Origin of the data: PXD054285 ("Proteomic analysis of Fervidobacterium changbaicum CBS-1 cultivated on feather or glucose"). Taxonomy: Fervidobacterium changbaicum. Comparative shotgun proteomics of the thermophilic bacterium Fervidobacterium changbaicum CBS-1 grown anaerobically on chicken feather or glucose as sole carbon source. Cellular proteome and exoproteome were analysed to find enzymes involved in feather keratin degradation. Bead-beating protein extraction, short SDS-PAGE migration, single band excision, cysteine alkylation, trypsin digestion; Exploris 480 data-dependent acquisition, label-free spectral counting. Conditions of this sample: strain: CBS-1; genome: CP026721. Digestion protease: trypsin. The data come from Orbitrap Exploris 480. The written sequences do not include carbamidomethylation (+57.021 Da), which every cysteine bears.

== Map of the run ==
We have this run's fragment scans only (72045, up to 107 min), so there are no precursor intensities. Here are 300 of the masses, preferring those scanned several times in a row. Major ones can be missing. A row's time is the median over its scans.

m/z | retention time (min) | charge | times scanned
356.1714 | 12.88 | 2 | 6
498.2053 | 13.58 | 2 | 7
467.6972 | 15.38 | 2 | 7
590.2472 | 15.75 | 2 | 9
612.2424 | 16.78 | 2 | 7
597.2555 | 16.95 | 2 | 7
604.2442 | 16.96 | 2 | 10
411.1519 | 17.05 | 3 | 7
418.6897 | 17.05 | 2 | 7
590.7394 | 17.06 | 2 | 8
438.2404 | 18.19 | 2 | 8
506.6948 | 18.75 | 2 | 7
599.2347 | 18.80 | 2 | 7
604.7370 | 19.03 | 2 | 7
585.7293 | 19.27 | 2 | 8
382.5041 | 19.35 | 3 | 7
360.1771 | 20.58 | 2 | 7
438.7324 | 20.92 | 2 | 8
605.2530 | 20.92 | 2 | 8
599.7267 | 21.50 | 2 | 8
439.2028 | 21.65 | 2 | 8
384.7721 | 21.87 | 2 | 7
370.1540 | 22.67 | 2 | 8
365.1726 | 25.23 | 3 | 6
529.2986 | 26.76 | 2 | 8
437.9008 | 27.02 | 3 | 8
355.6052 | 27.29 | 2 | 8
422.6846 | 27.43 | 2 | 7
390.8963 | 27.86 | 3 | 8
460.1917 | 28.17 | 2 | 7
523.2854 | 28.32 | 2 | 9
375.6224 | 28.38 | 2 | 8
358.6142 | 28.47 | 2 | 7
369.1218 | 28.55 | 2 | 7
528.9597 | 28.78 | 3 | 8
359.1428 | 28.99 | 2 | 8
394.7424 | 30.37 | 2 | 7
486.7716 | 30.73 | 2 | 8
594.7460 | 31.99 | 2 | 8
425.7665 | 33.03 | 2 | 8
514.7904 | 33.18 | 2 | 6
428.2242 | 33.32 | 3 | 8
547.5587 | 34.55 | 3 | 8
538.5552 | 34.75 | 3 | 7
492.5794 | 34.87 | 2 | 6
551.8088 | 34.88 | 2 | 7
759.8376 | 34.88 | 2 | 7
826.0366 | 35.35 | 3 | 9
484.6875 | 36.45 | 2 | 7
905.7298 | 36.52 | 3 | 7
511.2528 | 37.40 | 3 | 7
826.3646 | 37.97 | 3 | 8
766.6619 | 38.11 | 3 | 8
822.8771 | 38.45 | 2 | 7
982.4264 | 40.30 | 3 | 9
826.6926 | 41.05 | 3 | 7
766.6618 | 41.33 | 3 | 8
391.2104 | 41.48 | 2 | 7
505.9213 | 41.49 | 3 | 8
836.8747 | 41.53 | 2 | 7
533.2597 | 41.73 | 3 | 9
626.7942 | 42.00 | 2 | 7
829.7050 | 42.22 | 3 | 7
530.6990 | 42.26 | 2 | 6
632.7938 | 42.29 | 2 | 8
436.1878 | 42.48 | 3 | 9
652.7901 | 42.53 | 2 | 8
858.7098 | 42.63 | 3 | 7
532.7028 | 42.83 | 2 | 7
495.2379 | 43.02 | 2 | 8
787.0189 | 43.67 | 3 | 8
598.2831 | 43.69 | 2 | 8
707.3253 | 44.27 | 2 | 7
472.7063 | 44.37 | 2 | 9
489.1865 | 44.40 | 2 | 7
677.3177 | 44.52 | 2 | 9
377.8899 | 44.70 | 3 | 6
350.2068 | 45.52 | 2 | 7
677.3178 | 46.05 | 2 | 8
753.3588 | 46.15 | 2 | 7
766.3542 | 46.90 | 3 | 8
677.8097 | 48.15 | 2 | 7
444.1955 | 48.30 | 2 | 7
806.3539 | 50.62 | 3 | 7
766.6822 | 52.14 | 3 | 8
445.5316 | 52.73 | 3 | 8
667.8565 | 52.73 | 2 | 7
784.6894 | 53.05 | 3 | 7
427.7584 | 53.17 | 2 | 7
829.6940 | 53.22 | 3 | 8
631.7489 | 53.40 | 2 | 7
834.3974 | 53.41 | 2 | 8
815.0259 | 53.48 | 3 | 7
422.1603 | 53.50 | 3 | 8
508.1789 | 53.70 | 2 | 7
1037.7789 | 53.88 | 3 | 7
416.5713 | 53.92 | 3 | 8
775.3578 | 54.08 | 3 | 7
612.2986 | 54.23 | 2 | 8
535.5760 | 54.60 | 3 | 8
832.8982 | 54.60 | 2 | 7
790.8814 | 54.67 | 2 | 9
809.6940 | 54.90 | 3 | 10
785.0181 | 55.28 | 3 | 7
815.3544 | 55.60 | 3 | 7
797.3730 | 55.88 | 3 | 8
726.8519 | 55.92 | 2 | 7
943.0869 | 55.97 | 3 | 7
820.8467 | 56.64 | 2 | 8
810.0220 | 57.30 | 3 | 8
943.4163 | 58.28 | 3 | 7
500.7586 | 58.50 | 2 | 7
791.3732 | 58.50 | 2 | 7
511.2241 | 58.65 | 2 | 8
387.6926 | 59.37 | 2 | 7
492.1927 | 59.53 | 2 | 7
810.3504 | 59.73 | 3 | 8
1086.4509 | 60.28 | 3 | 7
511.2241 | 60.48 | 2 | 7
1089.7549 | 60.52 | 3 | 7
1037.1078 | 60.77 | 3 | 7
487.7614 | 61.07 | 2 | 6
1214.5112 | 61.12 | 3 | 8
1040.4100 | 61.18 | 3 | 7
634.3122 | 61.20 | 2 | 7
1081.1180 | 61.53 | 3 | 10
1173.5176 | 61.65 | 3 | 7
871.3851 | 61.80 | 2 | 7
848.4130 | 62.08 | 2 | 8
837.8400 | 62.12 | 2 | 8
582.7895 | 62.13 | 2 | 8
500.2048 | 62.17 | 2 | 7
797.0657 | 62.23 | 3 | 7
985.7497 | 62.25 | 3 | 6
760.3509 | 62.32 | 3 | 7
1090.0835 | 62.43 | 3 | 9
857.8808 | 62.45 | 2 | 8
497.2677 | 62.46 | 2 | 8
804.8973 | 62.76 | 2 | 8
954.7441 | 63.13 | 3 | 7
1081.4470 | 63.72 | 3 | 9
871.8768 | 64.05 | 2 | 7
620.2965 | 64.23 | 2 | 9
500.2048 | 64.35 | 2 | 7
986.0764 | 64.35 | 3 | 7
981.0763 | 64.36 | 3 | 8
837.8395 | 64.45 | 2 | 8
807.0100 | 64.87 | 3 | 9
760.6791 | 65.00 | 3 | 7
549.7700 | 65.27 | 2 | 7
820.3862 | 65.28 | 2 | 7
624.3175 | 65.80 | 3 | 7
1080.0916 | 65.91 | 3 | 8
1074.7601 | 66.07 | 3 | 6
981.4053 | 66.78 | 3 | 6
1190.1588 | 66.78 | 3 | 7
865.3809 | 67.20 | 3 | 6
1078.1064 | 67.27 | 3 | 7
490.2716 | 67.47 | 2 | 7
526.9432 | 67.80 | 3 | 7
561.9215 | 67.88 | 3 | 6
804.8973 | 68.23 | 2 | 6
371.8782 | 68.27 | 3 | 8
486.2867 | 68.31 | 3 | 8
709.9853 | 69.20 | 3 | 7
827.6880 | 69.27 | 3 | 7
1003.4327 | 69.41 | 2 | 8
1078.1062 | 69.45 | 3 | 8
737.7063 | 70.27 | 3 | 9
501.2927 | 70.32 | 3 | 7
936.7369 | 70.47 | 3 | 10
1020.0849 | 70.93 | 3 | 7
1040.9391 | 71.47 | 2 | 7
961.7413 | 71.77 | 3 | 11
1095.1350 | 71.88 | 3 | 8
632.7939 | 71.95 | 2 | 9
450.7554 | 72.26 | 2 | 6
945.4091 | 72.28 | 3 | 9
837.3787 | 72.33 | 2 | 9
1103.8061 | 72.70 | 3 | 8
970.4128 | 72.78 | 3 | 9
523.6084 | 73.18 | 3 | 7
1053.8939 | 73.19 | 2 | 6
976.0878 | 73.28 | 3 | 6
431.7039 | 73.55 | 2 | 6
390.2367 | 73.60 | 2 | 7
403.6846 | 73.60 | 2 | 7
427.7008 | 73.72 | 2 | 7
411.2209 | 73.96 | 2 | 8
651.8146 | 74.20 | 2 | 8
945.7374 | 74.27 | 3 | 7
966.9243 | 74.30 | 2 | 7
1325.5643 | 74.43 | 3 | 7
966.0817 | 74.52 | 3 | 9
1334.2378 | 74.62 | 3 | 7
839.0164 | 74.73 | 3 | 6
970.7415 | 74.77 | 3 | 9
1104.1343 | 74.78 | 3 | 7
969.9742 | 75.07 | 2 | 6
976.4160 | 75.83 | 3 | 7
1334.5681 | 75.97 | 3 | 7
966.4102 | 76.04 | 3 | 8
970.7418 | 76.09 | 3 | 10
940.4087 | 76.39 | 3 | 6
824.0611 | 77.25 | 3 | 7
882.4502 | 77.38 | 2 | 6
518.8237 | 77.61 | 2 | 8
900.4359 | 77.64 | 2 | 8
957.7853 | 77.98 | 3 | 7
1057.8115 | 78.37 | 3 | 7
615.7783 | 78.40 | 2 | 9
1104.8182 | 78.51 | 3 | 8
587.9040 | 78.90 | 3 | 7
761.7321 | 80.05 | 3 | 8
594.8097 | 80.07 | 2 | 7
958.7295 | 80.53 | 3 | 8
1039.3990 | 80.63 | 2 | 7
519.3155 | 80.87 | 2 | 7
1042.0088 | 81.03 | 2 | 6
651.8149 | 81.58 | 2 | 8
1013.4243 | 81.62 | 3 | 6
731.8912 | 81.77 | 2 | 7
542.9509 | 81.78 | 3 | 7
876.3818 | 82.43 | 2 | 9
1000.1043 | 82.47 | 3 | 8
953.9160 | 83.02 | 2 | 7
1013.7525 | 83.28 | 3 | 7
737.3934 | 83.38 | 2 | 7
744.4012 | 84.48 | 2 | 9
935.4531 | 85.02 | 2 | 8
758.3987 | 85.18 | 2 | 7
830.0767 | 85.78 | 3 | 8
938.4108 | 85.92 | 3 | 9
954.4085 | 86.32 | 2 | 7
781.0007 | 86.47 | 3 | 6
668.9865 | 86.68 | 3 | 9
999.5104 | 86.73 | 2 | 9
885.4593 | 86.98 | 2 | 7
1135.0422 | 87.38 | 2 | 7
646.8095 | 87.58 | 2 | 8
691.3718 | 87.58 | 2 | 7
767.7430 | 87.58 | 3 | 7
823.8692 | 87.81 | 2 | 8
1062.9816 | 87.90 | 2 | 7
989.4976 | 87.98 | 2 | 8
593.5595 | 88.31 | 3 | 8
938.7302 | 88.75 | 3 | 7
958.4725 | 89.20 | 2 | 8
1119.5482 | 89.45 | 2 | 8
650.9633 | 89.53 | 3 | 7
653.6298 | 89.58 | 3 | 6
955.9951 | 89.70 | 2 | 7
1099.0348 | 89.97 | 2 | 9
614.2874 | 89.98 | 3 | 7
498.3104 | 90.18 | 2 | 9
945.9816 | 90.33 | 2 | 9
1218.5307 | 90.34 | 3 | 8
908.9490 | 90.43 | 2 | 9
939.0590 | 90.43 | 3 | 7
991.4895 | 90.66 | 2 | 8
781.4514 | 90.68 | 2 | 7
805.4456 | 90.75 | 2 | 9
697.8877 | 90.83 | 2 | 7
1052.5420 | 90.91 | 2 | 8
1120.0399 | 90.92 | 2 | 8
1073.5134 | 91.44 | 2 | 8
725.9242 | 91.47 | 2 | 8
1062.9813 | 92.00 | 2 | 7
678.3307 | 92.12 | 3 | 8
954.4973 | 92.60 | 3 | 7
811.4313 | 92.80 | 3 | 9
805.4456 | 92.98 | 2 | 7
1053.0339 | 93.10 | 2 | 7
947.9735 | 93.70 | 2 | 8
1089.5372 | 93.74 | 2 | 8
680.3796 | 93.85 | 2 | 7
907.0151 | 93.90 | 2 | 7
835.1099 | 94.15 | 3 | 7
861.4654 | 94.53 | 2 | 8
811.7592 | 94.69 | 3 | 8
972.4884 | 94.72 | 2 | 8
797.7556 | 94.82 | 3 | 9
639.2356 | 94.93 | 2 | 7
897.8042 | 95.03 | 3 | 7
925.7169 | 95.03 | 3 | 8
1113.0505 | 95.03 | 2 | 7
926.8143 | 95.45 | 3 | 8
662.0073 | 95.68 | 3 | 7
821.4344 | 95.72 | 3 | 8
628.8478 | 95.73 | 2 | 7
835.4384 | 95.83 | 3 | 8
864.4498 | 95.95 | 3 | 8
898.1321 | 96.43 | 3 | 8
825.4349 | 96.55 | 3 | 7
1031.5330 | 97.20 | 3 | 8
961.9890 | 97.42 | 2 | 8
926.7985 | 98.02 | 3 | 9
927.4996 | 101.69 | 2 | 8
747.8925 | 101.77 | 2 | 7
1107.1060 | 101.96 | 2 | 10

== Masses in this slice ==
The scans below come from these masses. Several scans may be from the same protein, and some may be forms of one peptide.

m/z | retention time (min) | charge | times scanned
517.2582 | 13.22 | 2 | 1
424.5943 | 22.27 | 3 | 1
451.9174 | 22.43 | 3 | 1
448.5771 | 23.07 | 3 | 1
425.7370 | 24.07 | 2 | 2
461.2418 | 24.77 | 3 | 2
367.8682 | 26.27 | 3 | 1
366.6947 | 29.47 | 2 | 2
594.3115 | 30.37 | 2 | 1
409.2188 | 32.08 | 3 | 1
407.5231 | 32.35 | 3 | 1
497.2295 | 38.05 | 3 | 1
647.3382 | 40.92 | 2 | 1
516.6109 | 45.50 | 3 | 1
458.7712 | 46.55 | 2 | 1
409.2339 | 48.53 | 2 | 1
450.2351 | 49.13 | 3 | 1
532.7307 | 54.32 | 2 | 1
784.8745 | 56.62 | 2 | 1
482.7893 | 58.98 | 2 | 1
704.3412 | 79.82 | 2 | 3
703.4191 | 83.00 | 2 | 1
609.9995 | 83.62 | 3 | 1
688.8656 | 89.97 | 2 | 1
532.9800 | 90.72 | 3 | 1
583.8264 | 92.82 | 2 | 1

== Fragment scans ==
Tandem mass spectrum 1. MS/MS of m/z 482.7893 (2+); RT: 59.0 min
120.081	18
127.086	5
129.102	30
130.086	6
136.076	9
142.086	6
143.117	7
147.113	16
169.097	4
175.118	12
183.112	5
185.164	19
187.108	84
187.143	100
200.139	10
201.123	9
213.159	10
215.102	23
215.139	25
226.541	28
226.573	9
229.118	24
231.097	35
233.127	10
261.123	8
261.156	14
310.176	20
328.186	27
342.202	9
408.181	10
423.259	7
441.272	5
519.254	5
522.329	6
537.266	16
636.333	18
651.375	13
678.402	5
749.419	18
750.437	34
Best hit: TLVEVIYK, 0.99
Peak assignments: 147.113 [y1]; 310.176 [y2]; 423.259 [y3]; 522.329 [y4]; 651.375 [y5]; 750.437 [y6]; 215.139 [b2]; 129.102 [y1-H2O]; 130.086 [y1-NH3]; 187.143 [a2]; 342.202 [internal-LVE]; 441.272 [internal-LVEV]; 136.076 [imm(Y)]
Further peaks fit a co-eluting peptide: DVLVEFNK/2 at m/z 482.26, with 215.102 [b2]; 261.156 [y2]; 328.186 [b3]; 537.266 [y4]; 636.333 [y5]; 749.419 [y6]

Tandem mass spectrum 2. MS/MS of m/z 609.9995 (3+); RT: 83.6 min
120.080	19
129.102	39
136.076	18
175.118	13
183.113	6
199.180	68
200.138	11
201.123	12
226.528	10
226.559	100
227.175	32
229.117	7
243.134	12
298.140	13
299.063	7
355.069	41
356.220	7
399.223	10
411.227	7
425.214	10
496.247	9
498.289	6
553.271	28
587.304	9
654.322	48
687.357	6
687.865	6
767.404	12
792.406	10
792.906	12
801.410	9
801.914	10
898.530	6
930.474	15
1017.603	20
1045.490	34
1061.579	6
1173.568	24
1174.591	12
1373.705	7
Best hit: LLEVSIKDYLTGAYSR, 0.99
Peak assignments: 175.118 [y1]; 425.214 [y3]; 496.247 [y4]; 553.271 [y5]; 654.322 [y6]; 767.404 [y7]; 930.474 [y8]; 1045.490 [y9]; 1173.568 [y10]; 587.304 [y10(2+)]; 1373.705 [y12]; 687.357 [y12(2+)]; 801.410 [y14(2+)]; 227.175 [b2]; 356.220 [b3]; 898.530 [b8]; 1061.579 [b9]; 792.406 [y14-H2O(2+)]; 792.906 [y14-NH3(2+)]; 199.180 [a2]; 183.113 [internal-SI-H2O]; 201.123 [internal-SI]; 229.117 [internal-EV]; 243.134 [internal-LE]; 136.076 [imm(Y)]; 687.865 [y12(2+)+i]; 801.914 [y14(2+)+i]

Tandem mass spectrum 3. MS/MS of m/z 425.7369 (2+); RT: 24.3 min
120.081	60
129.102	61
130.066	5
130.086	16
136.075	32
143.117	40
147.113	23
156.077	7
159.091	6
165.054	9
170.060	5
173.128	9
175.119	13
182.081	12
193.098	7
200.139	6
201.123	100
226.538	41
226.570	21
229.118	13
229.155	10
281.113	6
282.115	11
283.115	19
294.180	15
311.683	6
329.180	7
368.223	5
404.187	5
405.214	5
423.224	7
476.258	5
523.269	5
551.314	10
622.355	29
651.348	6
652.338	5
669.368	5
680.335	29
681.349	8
Best hit: DIAKEFK, 0.95
Peak assignments: 147.113 [y1]; 294.180 [y2]; 423.224 [y3]; 551.314 [y4]; 622.355 [y5]; 311.683 [y5(2+)]; 368.223 [y6(2+)]; 229.118 [b2]; 129.102 [y1-H2O]; 130.086 [y1-NH3]; 405.214 [y3-H2O]; 201.123 [a2]; 200.139 [internal-AK]; 329.180 [internal-AKE]; 120.081 [imm(F)]

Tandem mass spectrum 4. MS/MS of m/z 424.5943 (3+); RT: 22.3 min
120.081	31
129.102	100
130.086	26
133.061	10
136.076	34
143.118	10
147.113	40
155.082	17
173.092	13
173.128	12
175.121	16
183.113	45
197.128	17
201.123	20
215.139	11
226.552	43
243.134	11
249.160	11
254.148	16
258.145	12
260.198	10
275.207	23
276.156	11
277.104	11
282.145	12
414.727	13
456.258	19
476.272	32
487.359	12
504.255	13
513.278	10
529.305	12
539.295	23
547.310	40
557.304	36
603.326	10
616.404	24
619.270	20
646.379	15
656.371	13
Best hit: AREVTVELVKK, 0.99
Peak assignments: 147.113 [y1]; 275.207 [y2]; 487.359 [y4]; 616.404 [y5]; 456.258 [b4]; 557.304 [b5]; 656.371 [b6]; 129.102 [y1-H2O]; 130.086 [y1-NH3]; 539.295 [b5-H2O]; 529.305 [a5]

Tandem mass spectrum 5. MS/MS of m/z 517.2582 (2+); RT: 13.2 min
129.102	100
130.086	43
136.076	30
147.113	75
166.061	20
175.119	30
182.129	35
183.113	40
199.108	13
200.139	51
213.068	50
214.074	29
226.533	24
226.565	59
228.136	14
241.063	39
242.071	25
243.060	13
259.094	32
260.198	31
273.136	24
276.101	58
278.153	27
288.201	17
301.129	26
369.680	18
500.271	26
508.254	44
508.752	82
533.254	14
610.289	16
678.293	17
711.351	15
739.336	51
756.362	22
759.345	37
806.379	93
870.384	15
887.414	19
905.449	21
Best hit: QVGARDEMK, 0.98
Peak assignments: 147.113 [y1]; 278.153 [y2]; 806.379 [y7]; 905.449 [y8]; 228.136 [b2]; 756.362 [b7]; 129.102 [y1-H2O]; 130.086 [y1-NH3]; 610.289 [b6-NH3]; 739.336 [b7-NH3]; 369.680 [b7-H2O(2+)]; 870.384 [b8-NH3]; 200.139 [a2]; 508.254 [precursor-H2O(2+)]

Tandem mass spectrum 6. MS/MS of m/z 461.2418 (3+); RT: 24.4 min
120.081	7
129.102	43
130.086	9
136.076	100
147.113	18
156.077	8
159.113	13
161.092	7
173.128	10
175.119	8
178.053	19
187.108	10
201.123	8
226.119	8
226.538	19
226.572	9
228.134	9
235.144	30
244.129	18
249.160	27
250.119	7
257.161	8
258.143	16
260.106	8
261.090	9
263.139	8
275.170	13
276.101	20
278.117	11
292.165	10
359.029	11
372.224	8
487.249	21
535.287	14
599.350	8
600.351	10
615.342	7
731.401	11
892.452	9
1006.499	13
Best hit: VYINYNKPDQK, 0.99
Peak assignments: 147.113 [y1]; 275.170 [y2]; 487.249 [y4]; 244.129 [y4(2+)]; 615.342 [y5]; 892.452 [y7]; 1006.499 [y8]; 263.139 [b2]; 129.102 [y1-H2O]; 130.086 [y1-NH3]; 257.161 [y2-H2O]; 258.143 [y2-NH3]; 235.144 [a2]; 228.134 [internal-IN]; 136.076 [imm(Y)]

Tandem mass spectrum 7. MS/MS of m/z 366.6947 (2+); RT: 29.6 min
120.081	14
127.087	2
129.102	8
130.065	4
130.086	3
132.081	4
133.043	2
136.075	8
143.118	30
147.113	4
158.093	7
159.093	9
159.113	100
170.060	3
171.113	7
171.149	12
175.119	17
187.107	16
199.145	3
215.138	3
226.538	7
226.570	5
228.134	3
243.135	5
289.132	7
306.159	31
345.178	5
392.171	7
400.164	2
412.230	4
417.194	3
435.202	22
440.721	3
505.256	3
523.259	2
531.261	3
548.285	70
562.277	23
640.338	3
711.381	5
Best hit: GLGLCGR, 0.90
Peak assignments: 175.119 [y1]; 392.171 [y3]; 505.256 [y4]; 562.277 [y5]; 171.113 [b2]; 228.134 [b3]; 158.093 [y1-NH3]; 143.118 [a2]; 133.043 [imm(C(cam))]

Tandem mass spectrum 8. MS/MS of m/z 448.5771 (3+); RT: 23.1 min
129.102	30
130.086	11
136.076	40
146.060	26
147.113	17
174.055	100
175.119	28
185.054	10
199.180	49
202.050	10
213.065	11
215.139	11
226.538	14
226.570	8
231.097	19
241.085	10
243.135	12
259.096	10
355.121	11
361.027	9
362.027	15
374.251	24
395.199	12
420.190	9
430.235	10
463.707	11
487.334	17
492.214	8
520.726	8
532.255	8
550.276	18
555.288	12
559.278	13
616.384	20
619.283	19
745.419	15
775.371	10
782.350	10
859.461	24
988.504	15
Best hit: IIEENEEIAKR, 0.99
Peak assignments: 175.119 [y1]; 374.251 [y3]; 487.334 [y4]; 745.419 [y6]; 859.461 [y7]; 430.235 [y7(2+)]; 988.504 [y8]; 559.278 [y9(2+)]; 550.276 [y9-H2O(2+)]; 199.180 [a2]

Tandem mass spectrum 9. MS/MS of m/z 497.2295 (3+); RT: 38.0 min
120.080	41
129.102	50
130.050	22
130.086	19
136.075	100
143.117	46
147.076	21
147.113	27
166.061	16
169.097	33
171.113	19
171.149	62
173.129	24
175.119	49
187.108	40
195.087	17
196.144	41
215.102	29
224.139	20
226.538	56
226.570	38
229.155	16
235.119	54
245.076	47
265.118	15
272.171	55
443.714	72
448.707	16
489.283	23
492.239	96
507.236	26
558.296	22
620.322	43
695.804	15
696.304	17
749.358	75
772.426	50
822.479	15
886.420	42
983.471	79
Best hit: VDEYPHELSGGMR, 0.99
Peak assignments: 175.119 [y1]; 507.236 [y5]; 620.322 [y6]; 749.358 [y7]; 886.420 [y8]; 443.714 [y8(2+)]; 983.471 [y9]; 492.239 [y9(2+)]; 695.804 [y12(2+)]; 215.102 [b2]; 187.108 [a2]; 235.119 [internal-PH]; 245.076 [internal-DE]; 136.075 [imm(Y)]; 696.304 [y12(2+)+i]

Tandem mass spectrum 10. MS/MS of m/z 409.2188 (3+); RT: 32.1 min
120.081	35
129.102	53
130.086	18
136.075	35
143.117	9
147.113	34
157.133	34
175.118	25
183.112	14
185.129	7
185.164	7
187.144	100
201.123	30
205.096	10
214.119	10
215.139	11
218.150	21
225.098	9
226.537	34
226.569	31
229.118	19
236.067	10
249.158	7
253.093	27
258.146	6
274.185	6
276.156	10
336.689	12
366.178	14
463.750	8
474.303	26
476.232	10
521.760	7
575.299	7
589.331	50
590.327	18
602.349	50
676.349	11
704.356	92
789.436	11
Best hit: ALDHLTVEEAK, 0.99
Peak assignments: 147.113 [y1]; 218.150 [y2]; 476.232 [y4]; 575.299 [y5]; 676.349 [y6]; 789.436 [y7]; 463.750 [y8(2+)]; 185.129 [b2]; 129.102 [y1-H2O]; 130.086 [y1-NH3]; 201.123 [y2-NH3]; 157.133 [a2]; 366.178 [internal-LDH]

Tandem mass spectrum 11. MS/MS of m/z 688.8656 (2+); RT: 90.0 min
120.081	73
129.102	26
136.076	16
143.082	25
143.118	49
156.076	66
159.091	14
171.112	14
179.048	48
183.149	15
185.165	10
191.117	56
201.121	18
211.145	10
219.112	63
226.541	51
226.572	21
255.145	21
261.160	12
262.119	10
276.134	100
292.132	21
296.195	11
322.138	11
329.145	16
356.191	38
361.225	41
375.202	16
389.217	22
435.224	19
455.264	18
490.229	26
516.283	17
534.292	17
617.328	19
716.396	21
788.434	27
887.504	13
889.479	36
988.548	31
Best hit: none found

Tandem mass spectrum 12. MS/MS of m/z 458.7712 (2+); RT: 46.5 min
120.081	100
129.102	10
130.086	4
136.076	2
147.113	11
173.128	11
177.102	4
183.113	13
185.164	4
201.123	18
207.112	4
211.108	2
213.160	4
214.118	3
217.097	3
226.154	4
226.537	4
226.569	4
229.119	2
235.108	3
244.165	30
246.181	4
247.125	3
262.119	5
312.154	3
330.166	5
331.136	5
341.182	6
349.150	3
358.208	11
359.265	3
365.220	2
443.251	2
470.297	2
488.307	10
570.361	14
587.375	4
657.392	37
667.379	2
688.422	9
Best hit: EVTVELVK, 0.98
Peak assignments: 147.113 [y1]; 246.181 [y2]; 359.265 [y3]; 488.307 [y4]; 587.375 [y5]; 688.422 [y6]; 229.119 [b2]; 330.166 [b3]; 129.102 [y1-H2O]; 130.086 [y1-NH3]; 470.297 [y4-H2O]; 211.108 [b2-H2O]; 312.154 [b3-H2O]; 201.123 [a2]; 443.251 [internal-TVEL]

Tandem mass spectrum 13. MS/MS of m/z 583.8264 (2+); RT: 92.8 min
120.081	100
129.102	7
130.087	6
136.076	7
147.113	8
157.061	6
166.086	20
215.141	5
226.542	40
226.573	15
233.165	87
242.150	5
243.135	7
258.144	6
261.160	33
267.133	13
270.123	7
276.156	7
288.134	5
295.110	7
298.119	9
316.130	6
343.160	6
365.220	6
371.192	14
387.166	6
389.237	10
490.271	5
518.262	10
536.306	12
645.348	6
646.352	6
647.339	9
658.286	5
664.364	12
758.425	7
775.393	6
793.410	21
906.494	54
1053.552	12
Best hit: LFLEQFLEK, 0.99
Peak assignments: 147.113 [y1]; 276.156 [y2]; 389.237 [y3]; 536.306 [y4]; 664.364 [y5]; 793.410 [y6]; 906.494 [y7]; 1053.552 [y8]; 261.160 [b2]; 129.102 [y1-H2O]; 130.087 [y1-NH3]; 258.144 [y2-H2O]; 646.352 [y5-H2O]; 647.339 [y5-NH3]; 775.393 [y6-H2O]; 233.165 [a2]; 215.141 [internal-LE-CO]; 243.135 [internal-LE]; 371.192 [internal-LEQ]; 518.262 [internal-FLEQ]; 120.081 [imm(F)]

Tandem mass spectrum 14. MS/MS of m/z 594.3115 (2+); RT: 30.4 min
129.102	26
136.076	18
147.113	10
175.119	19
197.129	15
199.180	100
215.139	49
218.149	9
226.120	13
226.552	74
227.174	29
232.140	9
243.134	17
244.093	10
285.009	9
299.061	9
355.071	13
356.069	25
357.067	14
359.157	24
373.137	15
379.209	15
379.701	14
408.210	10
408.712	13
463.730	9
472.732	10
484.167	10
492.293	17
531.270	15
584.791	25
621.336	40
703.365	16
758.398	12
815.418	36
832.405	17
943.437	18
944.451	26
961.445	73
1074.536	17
Against scan 8, this peptide measures about 156.10 Da lighter. Shifted by that mass: that scan's y3 to 218.149 (y2 here), y7 to 703.365 (y6 here), y8 to 832.405 (y7 here).
Best hit: IIEENEEIAK, 0.99
Peak assignments: 147.113 [y1]; 218.149 [y2]; 703.365 [y6]; 832.405 [y7]; 961.445 [y8]; 1074.536 [y9]; 227.174 [b2]; 129.102 [y1-H2O]; 943.437 [y8-H2O]; 199.180 [a2]; 373.137 [internal-EEN]

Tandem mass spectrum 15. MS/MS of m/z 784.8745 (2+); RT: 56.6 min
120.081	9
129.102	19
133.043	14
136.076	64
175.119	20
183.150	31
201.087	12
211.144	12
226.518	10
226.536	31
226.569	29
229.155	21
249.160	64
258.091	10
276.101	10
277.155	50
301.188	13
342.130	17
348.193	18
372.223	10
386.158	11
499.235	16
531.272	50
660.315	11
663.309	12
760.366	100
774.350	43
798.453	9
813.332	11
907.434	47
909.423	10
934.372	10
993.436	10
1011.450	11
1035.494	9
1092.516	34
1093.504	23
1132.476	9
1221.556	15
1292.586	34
Best hit: YLAEGQFPSGSMGPK, 0.99
Peak assignments: 301.188 [y3]; 663.309 [y7]; 760.366 [y8]; 907.434 [y9]; 1035.494 [y10]; 1092.516 [y11]; 1221.556 [y12]; 1292.586 [y13]; 277.155 [b2]; 348.193 [b3]; 129.102 [y1-H2O]; 249.160 [a2]; 201.087 [internal-AE]; 258.091 [internal-GSM-H2O]; 276.101 [internal-GSM]; 120.081 [imm(F)]; 136.076 [imm(Y)]

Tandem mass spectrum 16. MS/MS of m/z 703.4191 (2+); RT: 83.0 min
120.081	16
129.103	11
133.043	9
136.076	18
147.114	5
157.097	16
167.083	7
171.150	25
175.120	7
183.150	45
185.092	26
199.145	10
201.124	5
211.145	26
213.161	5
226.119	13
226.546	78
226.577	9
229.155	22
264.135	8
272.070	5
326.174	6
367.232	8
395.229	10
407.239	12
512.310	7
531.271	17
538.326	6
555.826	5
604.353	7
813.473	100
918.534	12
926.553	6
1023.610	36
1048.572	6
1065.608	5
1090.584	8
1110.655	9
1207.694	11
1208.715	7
Best hit: VVPSPIPLDIVEK, 0.99
Peak assignments: 147.114 [y1]; 813.473 [y7]; 407.239 [y7(2+)]; 926.553 [y8]; 1023.610 [y9]; 512.310 [y9(2+)]; 1110.655 [y10]; 555.826 [y10(2+)]; 1207.694 [y11]; 604.353 [y11(2+)]; 199.145 [b2]; 918.534 [b9]; 129.103 [y1-H2O]; 171.150 [a2]; 326.174 [internal-PLD]; 395.229 [internal-PSPI]; 538.326 [internal-PLDIV]

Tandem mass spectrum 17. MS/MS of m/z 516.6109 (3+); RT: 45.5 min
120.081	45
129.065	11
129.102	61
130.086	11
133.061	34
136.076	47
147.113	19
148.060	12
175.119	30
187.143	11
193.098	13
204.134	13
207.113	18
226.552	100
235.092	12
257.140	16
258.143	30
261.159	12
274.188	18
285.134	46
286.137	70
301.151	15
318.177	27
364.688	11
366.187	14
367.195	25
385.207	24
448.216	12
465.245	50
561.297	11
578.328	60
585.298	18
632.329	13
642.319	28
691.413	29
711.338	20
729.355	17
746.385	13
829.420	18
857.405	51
Best hit: GRIEEGSQIIFNGK, 0.99
Peak assignments: 147.113 [y1]; 204.134 [y2]; 318.177 [y3]; 465.245 [y4]; 578.328 [y5]; 691.413 [y6]; 585.298 [b5]; 642.319 [b6]; 729.355 [b7]; 857.405 [b8]; 129.102 [y1-H2O]; 130.086 [y1-NH3]; 301.151 [y3-NH3]; 448.216 [y4-NH3]; 561.297 [y5-NH3]; 711.338 [b7-H2O]; 829.420 [a8]; 120.081 [imm(F)]

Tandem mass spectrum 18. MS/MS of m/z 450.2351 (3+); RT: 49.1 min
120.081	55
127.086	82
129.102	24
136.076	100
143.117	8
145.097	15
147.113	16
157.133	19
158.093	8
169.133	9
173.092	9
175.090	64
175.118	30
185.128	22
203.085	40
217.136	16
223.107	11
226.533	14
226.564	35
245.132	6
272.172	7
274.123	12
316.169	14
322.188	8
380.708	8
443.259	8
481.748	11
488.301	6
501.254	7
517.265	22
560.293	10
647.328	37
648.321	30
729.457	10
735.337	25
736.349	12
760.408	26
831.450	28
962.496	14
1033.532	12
Best hit: AMIAMALSCRPK, 0.99
Peak assignments: 147.113 [y1]; 560.293 [y4]; 647.328 [y5]; 760.408 [y6]; 380.708 [y6(2+)]; 831.450 [y7]; 962.496 [y8]; 481.748 [y8(2+)]; 1033.532 [y9]; 517.265 [y9(2+)]; 203.085 [b2]; 316.169 [b3]; 129.102 [y1-H2O]; 175.090 [a2]; 274.123 [internal-AMA]

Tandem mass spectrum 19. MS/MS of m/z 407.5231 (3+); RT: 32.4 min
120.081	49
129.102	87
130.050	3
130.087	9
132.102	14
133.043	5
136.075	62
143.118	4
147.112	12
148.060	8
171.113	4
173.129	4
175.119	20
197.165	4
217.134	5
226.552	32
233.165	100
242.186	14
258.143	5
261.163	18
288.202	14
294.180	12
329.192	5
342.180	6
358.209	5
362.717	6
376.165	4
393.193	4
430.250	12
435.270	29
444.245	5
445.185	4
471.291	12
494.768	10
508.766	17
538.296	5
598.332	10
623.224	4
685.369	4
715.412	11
Best hit: KSCCSYFLR, 0.99
Peak assignments: 175.119 [y1]; 288.202 [y2]; 435.270 [y3]; 598.332 [y4]; 685.369 [y5]; 376.165 [b3]; 623.224 [b5]; 120.081 [imm(F)]; 133.043 [imm(C(cam))]; 136.075 [imm(Y)]

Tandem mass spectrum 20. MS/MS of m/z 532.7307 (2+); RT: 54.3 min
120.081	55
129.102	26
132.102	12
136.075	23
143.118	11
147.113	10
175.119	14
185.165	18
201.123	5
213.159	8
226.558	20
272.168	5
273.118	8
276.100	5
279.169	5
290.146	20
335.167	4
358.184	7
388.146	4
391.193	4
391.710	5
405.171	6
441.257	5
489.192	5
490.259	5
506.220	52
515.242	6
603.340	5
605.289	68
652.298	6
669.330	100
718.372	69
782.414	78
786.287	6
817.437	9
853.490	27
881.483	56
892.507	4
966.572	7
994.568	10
Best hit: KSCCSYFL, 0.25
Peak assignments: 132.102 [y1]; 279.169 [y2]; 786.287 [b6]; 120.081 [imm(F)]; 136.075 [imm(Y)]

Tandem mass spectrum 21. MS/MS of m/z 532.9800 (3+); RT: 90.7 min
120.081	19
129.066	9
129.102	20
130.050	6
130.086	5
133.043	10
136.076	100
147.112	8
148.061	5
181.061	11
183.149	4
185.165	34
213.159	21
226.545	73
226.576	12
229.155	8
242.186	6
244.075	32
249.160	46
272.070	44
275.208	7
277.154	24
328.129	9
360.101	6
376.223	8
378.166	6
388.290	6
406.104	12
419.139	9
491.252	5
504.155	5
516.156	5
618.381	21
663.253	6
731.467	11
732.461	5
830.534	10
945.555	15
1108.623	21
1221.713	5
Best hit: YLVIYDVITEIKK, 0.99
Peak assignments: 147.112 [y1]; 275.208 [y2]; 388.290 [y3]; 618.381 [y5]; 731.467 [y6]; 830.534 [y7]; 945.555 [y8]; 1108.623 [y9]; 1221.713 [y10]; 277.154 [b2]; 376.223 [b3]; 129.102 [y1-H2O]; 130.086 [y1-NH3]; 249.160 [a2]; 185.165 [internal-LV-CO]; 213.159 [internal-LV]; 242.186 [internal-IK]; 378.166 [internal-YDV]; 491.252 [internal-VIYD]; 136.076 [imm(Y)]

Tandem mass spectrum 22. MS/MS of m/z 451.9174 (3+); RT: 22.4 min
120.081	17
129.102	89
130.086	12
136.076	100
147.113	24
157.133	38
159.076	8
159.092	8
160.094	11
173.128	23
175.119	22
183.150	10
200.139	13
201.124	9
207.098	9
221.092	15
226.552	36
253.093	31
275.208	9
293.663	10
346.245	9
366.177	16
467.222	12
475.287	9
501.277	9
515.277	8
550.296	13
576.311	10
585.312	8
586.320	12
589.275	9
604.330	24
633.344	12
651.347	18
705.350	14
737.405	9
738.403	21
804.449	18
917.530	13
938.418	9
Relative to scan 10, this peptide measures about 128.10 Da heavier. The peaks in common include scan 10's y1. Moved by the same mass: scan 10's y2 to 346.245 (y3 here), y4 to 604.330 (y5 here), y6 to 804.449 (y7 here), y7 to 917.530 (y8 here).
Best hit: ALDHLTVEEAKK, 0.99
Peak assignments: 147.113 [y1]; 275.208 [y2]; 346.245 [y3]; 475.287 [y4]; 604.330 [y5]; 804.449 [y7]; 917.530 [y8]; 585.312 [y10(2+)]; 550.296 [b5]; 651.347 [b6]; 129.102 [y1-H2O]; 130.086 [y1-NH3]; 586.320 [y5-H2O]; 293.663 [y5-H2O(2+)]; 576.311 [y10-H2O(2+)]; 157.133 [a2]; 366.177 [internal-LDH]; 467.222 [internal-DHLT]

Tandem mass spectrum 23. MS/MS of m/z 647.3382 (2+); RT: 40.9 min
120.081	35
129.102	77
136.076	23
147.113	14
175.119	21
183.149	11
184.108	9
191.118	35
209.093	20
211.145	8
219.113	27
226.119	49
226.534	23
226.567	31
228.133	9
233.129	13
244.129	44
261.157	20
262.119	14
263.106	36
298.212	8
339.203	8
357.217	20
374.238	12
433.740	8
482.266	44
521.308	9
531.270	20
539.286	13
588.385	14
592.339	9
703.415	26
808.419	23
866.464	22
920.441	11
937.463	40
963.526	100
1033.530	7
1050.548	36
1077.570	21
Best hit: DKIESEAFLNK, 0.99
Peak assignments: 147.113 [y1]; 261.157 [y2]; 374.238 [y3]; 521.308 [y4]; 592.339 [y5]; 808.419 [y7]; 937.463 [y8]; 1050.548 [y9]; 244.129 [b2]; 357.217 [b3]; 920.441 [b8]; 1033.530 [b9]; 129.102 [y1-H2O]; 226.119 [b2-H2O]; 339.203 [b3-H2O]; 120.081 [imm(F)]

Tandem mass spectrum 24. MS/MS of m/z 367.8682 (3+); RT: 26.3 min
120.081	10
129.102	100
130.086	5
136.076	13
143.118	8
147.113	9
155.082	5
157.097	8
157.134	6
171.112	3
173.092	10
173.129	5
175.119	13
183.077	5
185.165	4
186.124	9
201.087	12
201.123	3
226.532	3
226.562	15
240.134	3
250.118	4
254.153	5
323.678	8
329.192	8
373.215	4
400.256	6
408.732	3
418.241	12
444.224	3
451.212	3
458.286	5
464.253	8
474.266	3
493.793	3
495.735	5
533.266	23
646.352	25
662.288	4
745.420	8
Best hit: GVEAVIDKDR, 0.99
Peak assignments: 175.119 [y1]; 418.241 [y3]; 533.266 [y4]; 646.352 [y5]; 323.678 [y5(2+)]; 745.420 [y6]; 373.215 [y6(2+)]; 408.732 [y7(2+)]; 157.097 [b2]; 464.253 [y8-H2O(2+)]; 129.102 [a2]; 143.118 [internal-AV-CO]; 171.112 [internal-AV]; 173.092 [internal-EA-CO]; 183.077 [internal-EA-H2O]; 201.087 [internal-EA]

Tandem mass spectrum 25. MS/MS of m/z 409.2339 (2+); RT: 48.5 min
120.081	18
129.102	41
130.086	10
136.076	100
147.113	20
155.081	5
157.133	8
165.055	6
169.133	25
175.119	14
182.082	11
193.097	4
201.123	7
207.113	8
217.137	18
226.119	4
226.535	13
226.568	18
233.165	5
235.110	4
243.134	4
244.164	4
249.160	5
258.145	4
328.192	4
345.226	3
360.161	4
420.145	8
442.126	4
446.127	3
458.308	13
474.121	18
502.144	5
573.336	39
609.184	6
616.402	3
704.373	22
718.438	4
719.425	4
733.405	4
Best hit: IMDLVAR, 0.98
Peak assignments: 175.119 [y1]; 345.226 [y3]; 458.308 [y4]; 573.336 [y5]; 704.373 [y6]; 360.161 [b3]; 328.192 [y3-NH3]; 217.137 [a2]

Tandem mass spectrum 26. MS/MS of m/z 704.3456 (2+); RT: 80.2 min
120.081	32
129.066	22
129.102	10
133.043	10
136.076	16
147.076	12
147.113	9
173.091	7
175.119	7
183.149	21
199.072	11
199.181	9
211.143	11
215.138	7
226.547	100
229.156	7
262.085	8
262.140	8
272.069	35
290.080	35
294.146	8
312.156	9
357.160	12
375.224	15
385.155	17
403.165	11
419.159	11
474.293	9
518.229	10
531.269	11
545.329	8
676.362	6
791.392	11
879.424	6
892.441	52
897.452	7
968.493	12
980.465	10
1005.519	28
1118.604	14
Best hit: ECLITDMAVLDK, 0.99
Peak assignments: 147.113 [y1]; 262.140 [y2]; 375.224 [y3]; 474.293 [y4]; 545.329 [y5]; 676.362 [y6]; 791.392 [y7]; 892.441 [y8]; 1005.519 [y9]; 1118.604 [y10]; 290.080 [b2]; 403.165 [b3]; 129.102 [y1-H2O]; 272.069 [b2-H2O]; 385.155 [b3-H2O]; 262.085 [a2]; 215.138 [internal-IT]; 419.159 [internal-TDMA]; 133.043 [imm(C(cam))]

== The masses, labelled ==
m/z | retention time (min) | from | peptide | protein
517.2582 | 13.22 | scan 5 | QVGARDEMK | PSP1 C-terminal domain-containing protein (A0ABX5QTT0)
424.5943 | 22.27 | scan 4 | AREVTVELVKK | PSP1 C-terminal domain-containing protein (A0ABX5QTT0)
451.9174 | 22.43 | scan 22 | ALDHLTVEEAKK | arcC
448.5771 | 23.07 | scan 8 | IIEENEEIAKR | PSP1 C-terminal domain-containing protein (A0ABX5QTT0)
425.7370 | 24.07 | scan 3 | DIAKEFK | PSP1 C-terminal domain-containing protein (A0ABX5QTT0)
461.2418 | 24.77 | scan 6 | VYINYNKPDQK | arcC
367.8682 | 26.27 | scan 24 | GVEAVIDKDR | arcC
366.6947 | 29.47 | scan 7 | GLGLCGR | PSP1 C-terminal domain-containing protein (A0ABX5QTT0)
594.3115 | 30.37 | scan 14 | IIEENEEIAK | PSP1 C-terminal domain-containing protein (A0ABX5QTT0)
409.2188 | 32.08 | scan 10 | ALDHLTVEEAK | arcC
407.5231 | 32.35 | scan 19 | KSCCSYFLR | PSP1 C-terminal domain-containing protein (A0ABX5QTT0)
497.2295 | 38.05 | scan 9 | VDEYPHELSGGMR | ABC transporter ATP-binding protein (A0ABX5QTW4)
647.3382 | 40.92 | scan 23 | DKIESEAFLNK | GGDEF domain-containing protein (A0ABX5QSF0)
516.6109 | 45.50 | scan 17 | GRIEEGSQIIFNGK | ABC transporter ATP-binding protein (A0ABX5QTW4)
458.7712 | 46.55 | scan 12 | EVTVELVK | PSP1 C-terminal domain-containing protein (A0ABX5QTT0)
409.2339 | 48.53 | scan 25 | IMDLVAR | GGDEF domain-containing protein (A0ABX5QSF0)
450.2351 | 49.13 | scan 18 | AMIAMALSCRPK | ABC transporter ATP-binding protein (A0ABX5QTW4)
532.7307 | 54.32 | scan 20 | KSCCSYFL (only a guess) | PSP1 C-terminal domain-containing protein (A0ABX5QTT0), if the peptide is right
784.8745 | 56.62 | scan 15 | YLAEGQFPSGSMGPK | arcC
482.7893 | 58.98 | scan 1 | TLVEVIYK | GGDEF domain-containing protein (A0ABX5QSF0)
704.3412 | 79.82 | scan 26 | ECLITDMAVLDK | arcC
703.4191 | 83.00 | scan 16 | VVPSPIPLDIVEK | arcC
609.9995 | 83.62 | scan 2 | LLEVSIKDYLTGAYSR | GGDEF domain-containing protein (A0ABX5QSF0)
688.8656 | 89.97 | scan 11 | unlabelled | -
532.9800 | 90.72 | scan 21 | YLVIYDVITEIKK | GGDEF domain-containing protein (A0ABX5QSF0)
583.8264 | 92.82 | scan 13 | LFLEQFLEK | GGDEF domain-containing protein (A0ABX5QSF0)

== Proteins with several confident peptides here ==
- Scans 1, 2, 13, 21, 23 and 25: 6 peptides of GGDEF domain-containing protein (CBS1_04305, A0ABX5QSF0). These scans cover residues 28-38, 96-108, 336-360, 400-407 and 411-417 of its 492 residues.
- Scans 3, 4, 5, 7, 8, 12, 14 and 19: 8 peptides of PSP1 C-terminal domain-containing protein (CBS1_09185, A0ABX5QTT0). These scans cover residues 77-98, 135-141, 148-156 and 160-175 of its 298 residues. Scan 20 may belong here too.
- Scans 6, 10, 15, 16, 22, 24 and 26: 7 peptides of Carbamate kinase (arcC, A0ABX5QT10). These scans cover residues 161-173, 205-214, 237-274 and 288-299 of its 311 residues.
- Scans 9, 17 and 18: 3 peptides of ABC transporter ATP-binding protein (CBS1_10010, A0ABX5QTW4). These scans cover residues 64-77, 151-163 and 166-177 of its 338 residues.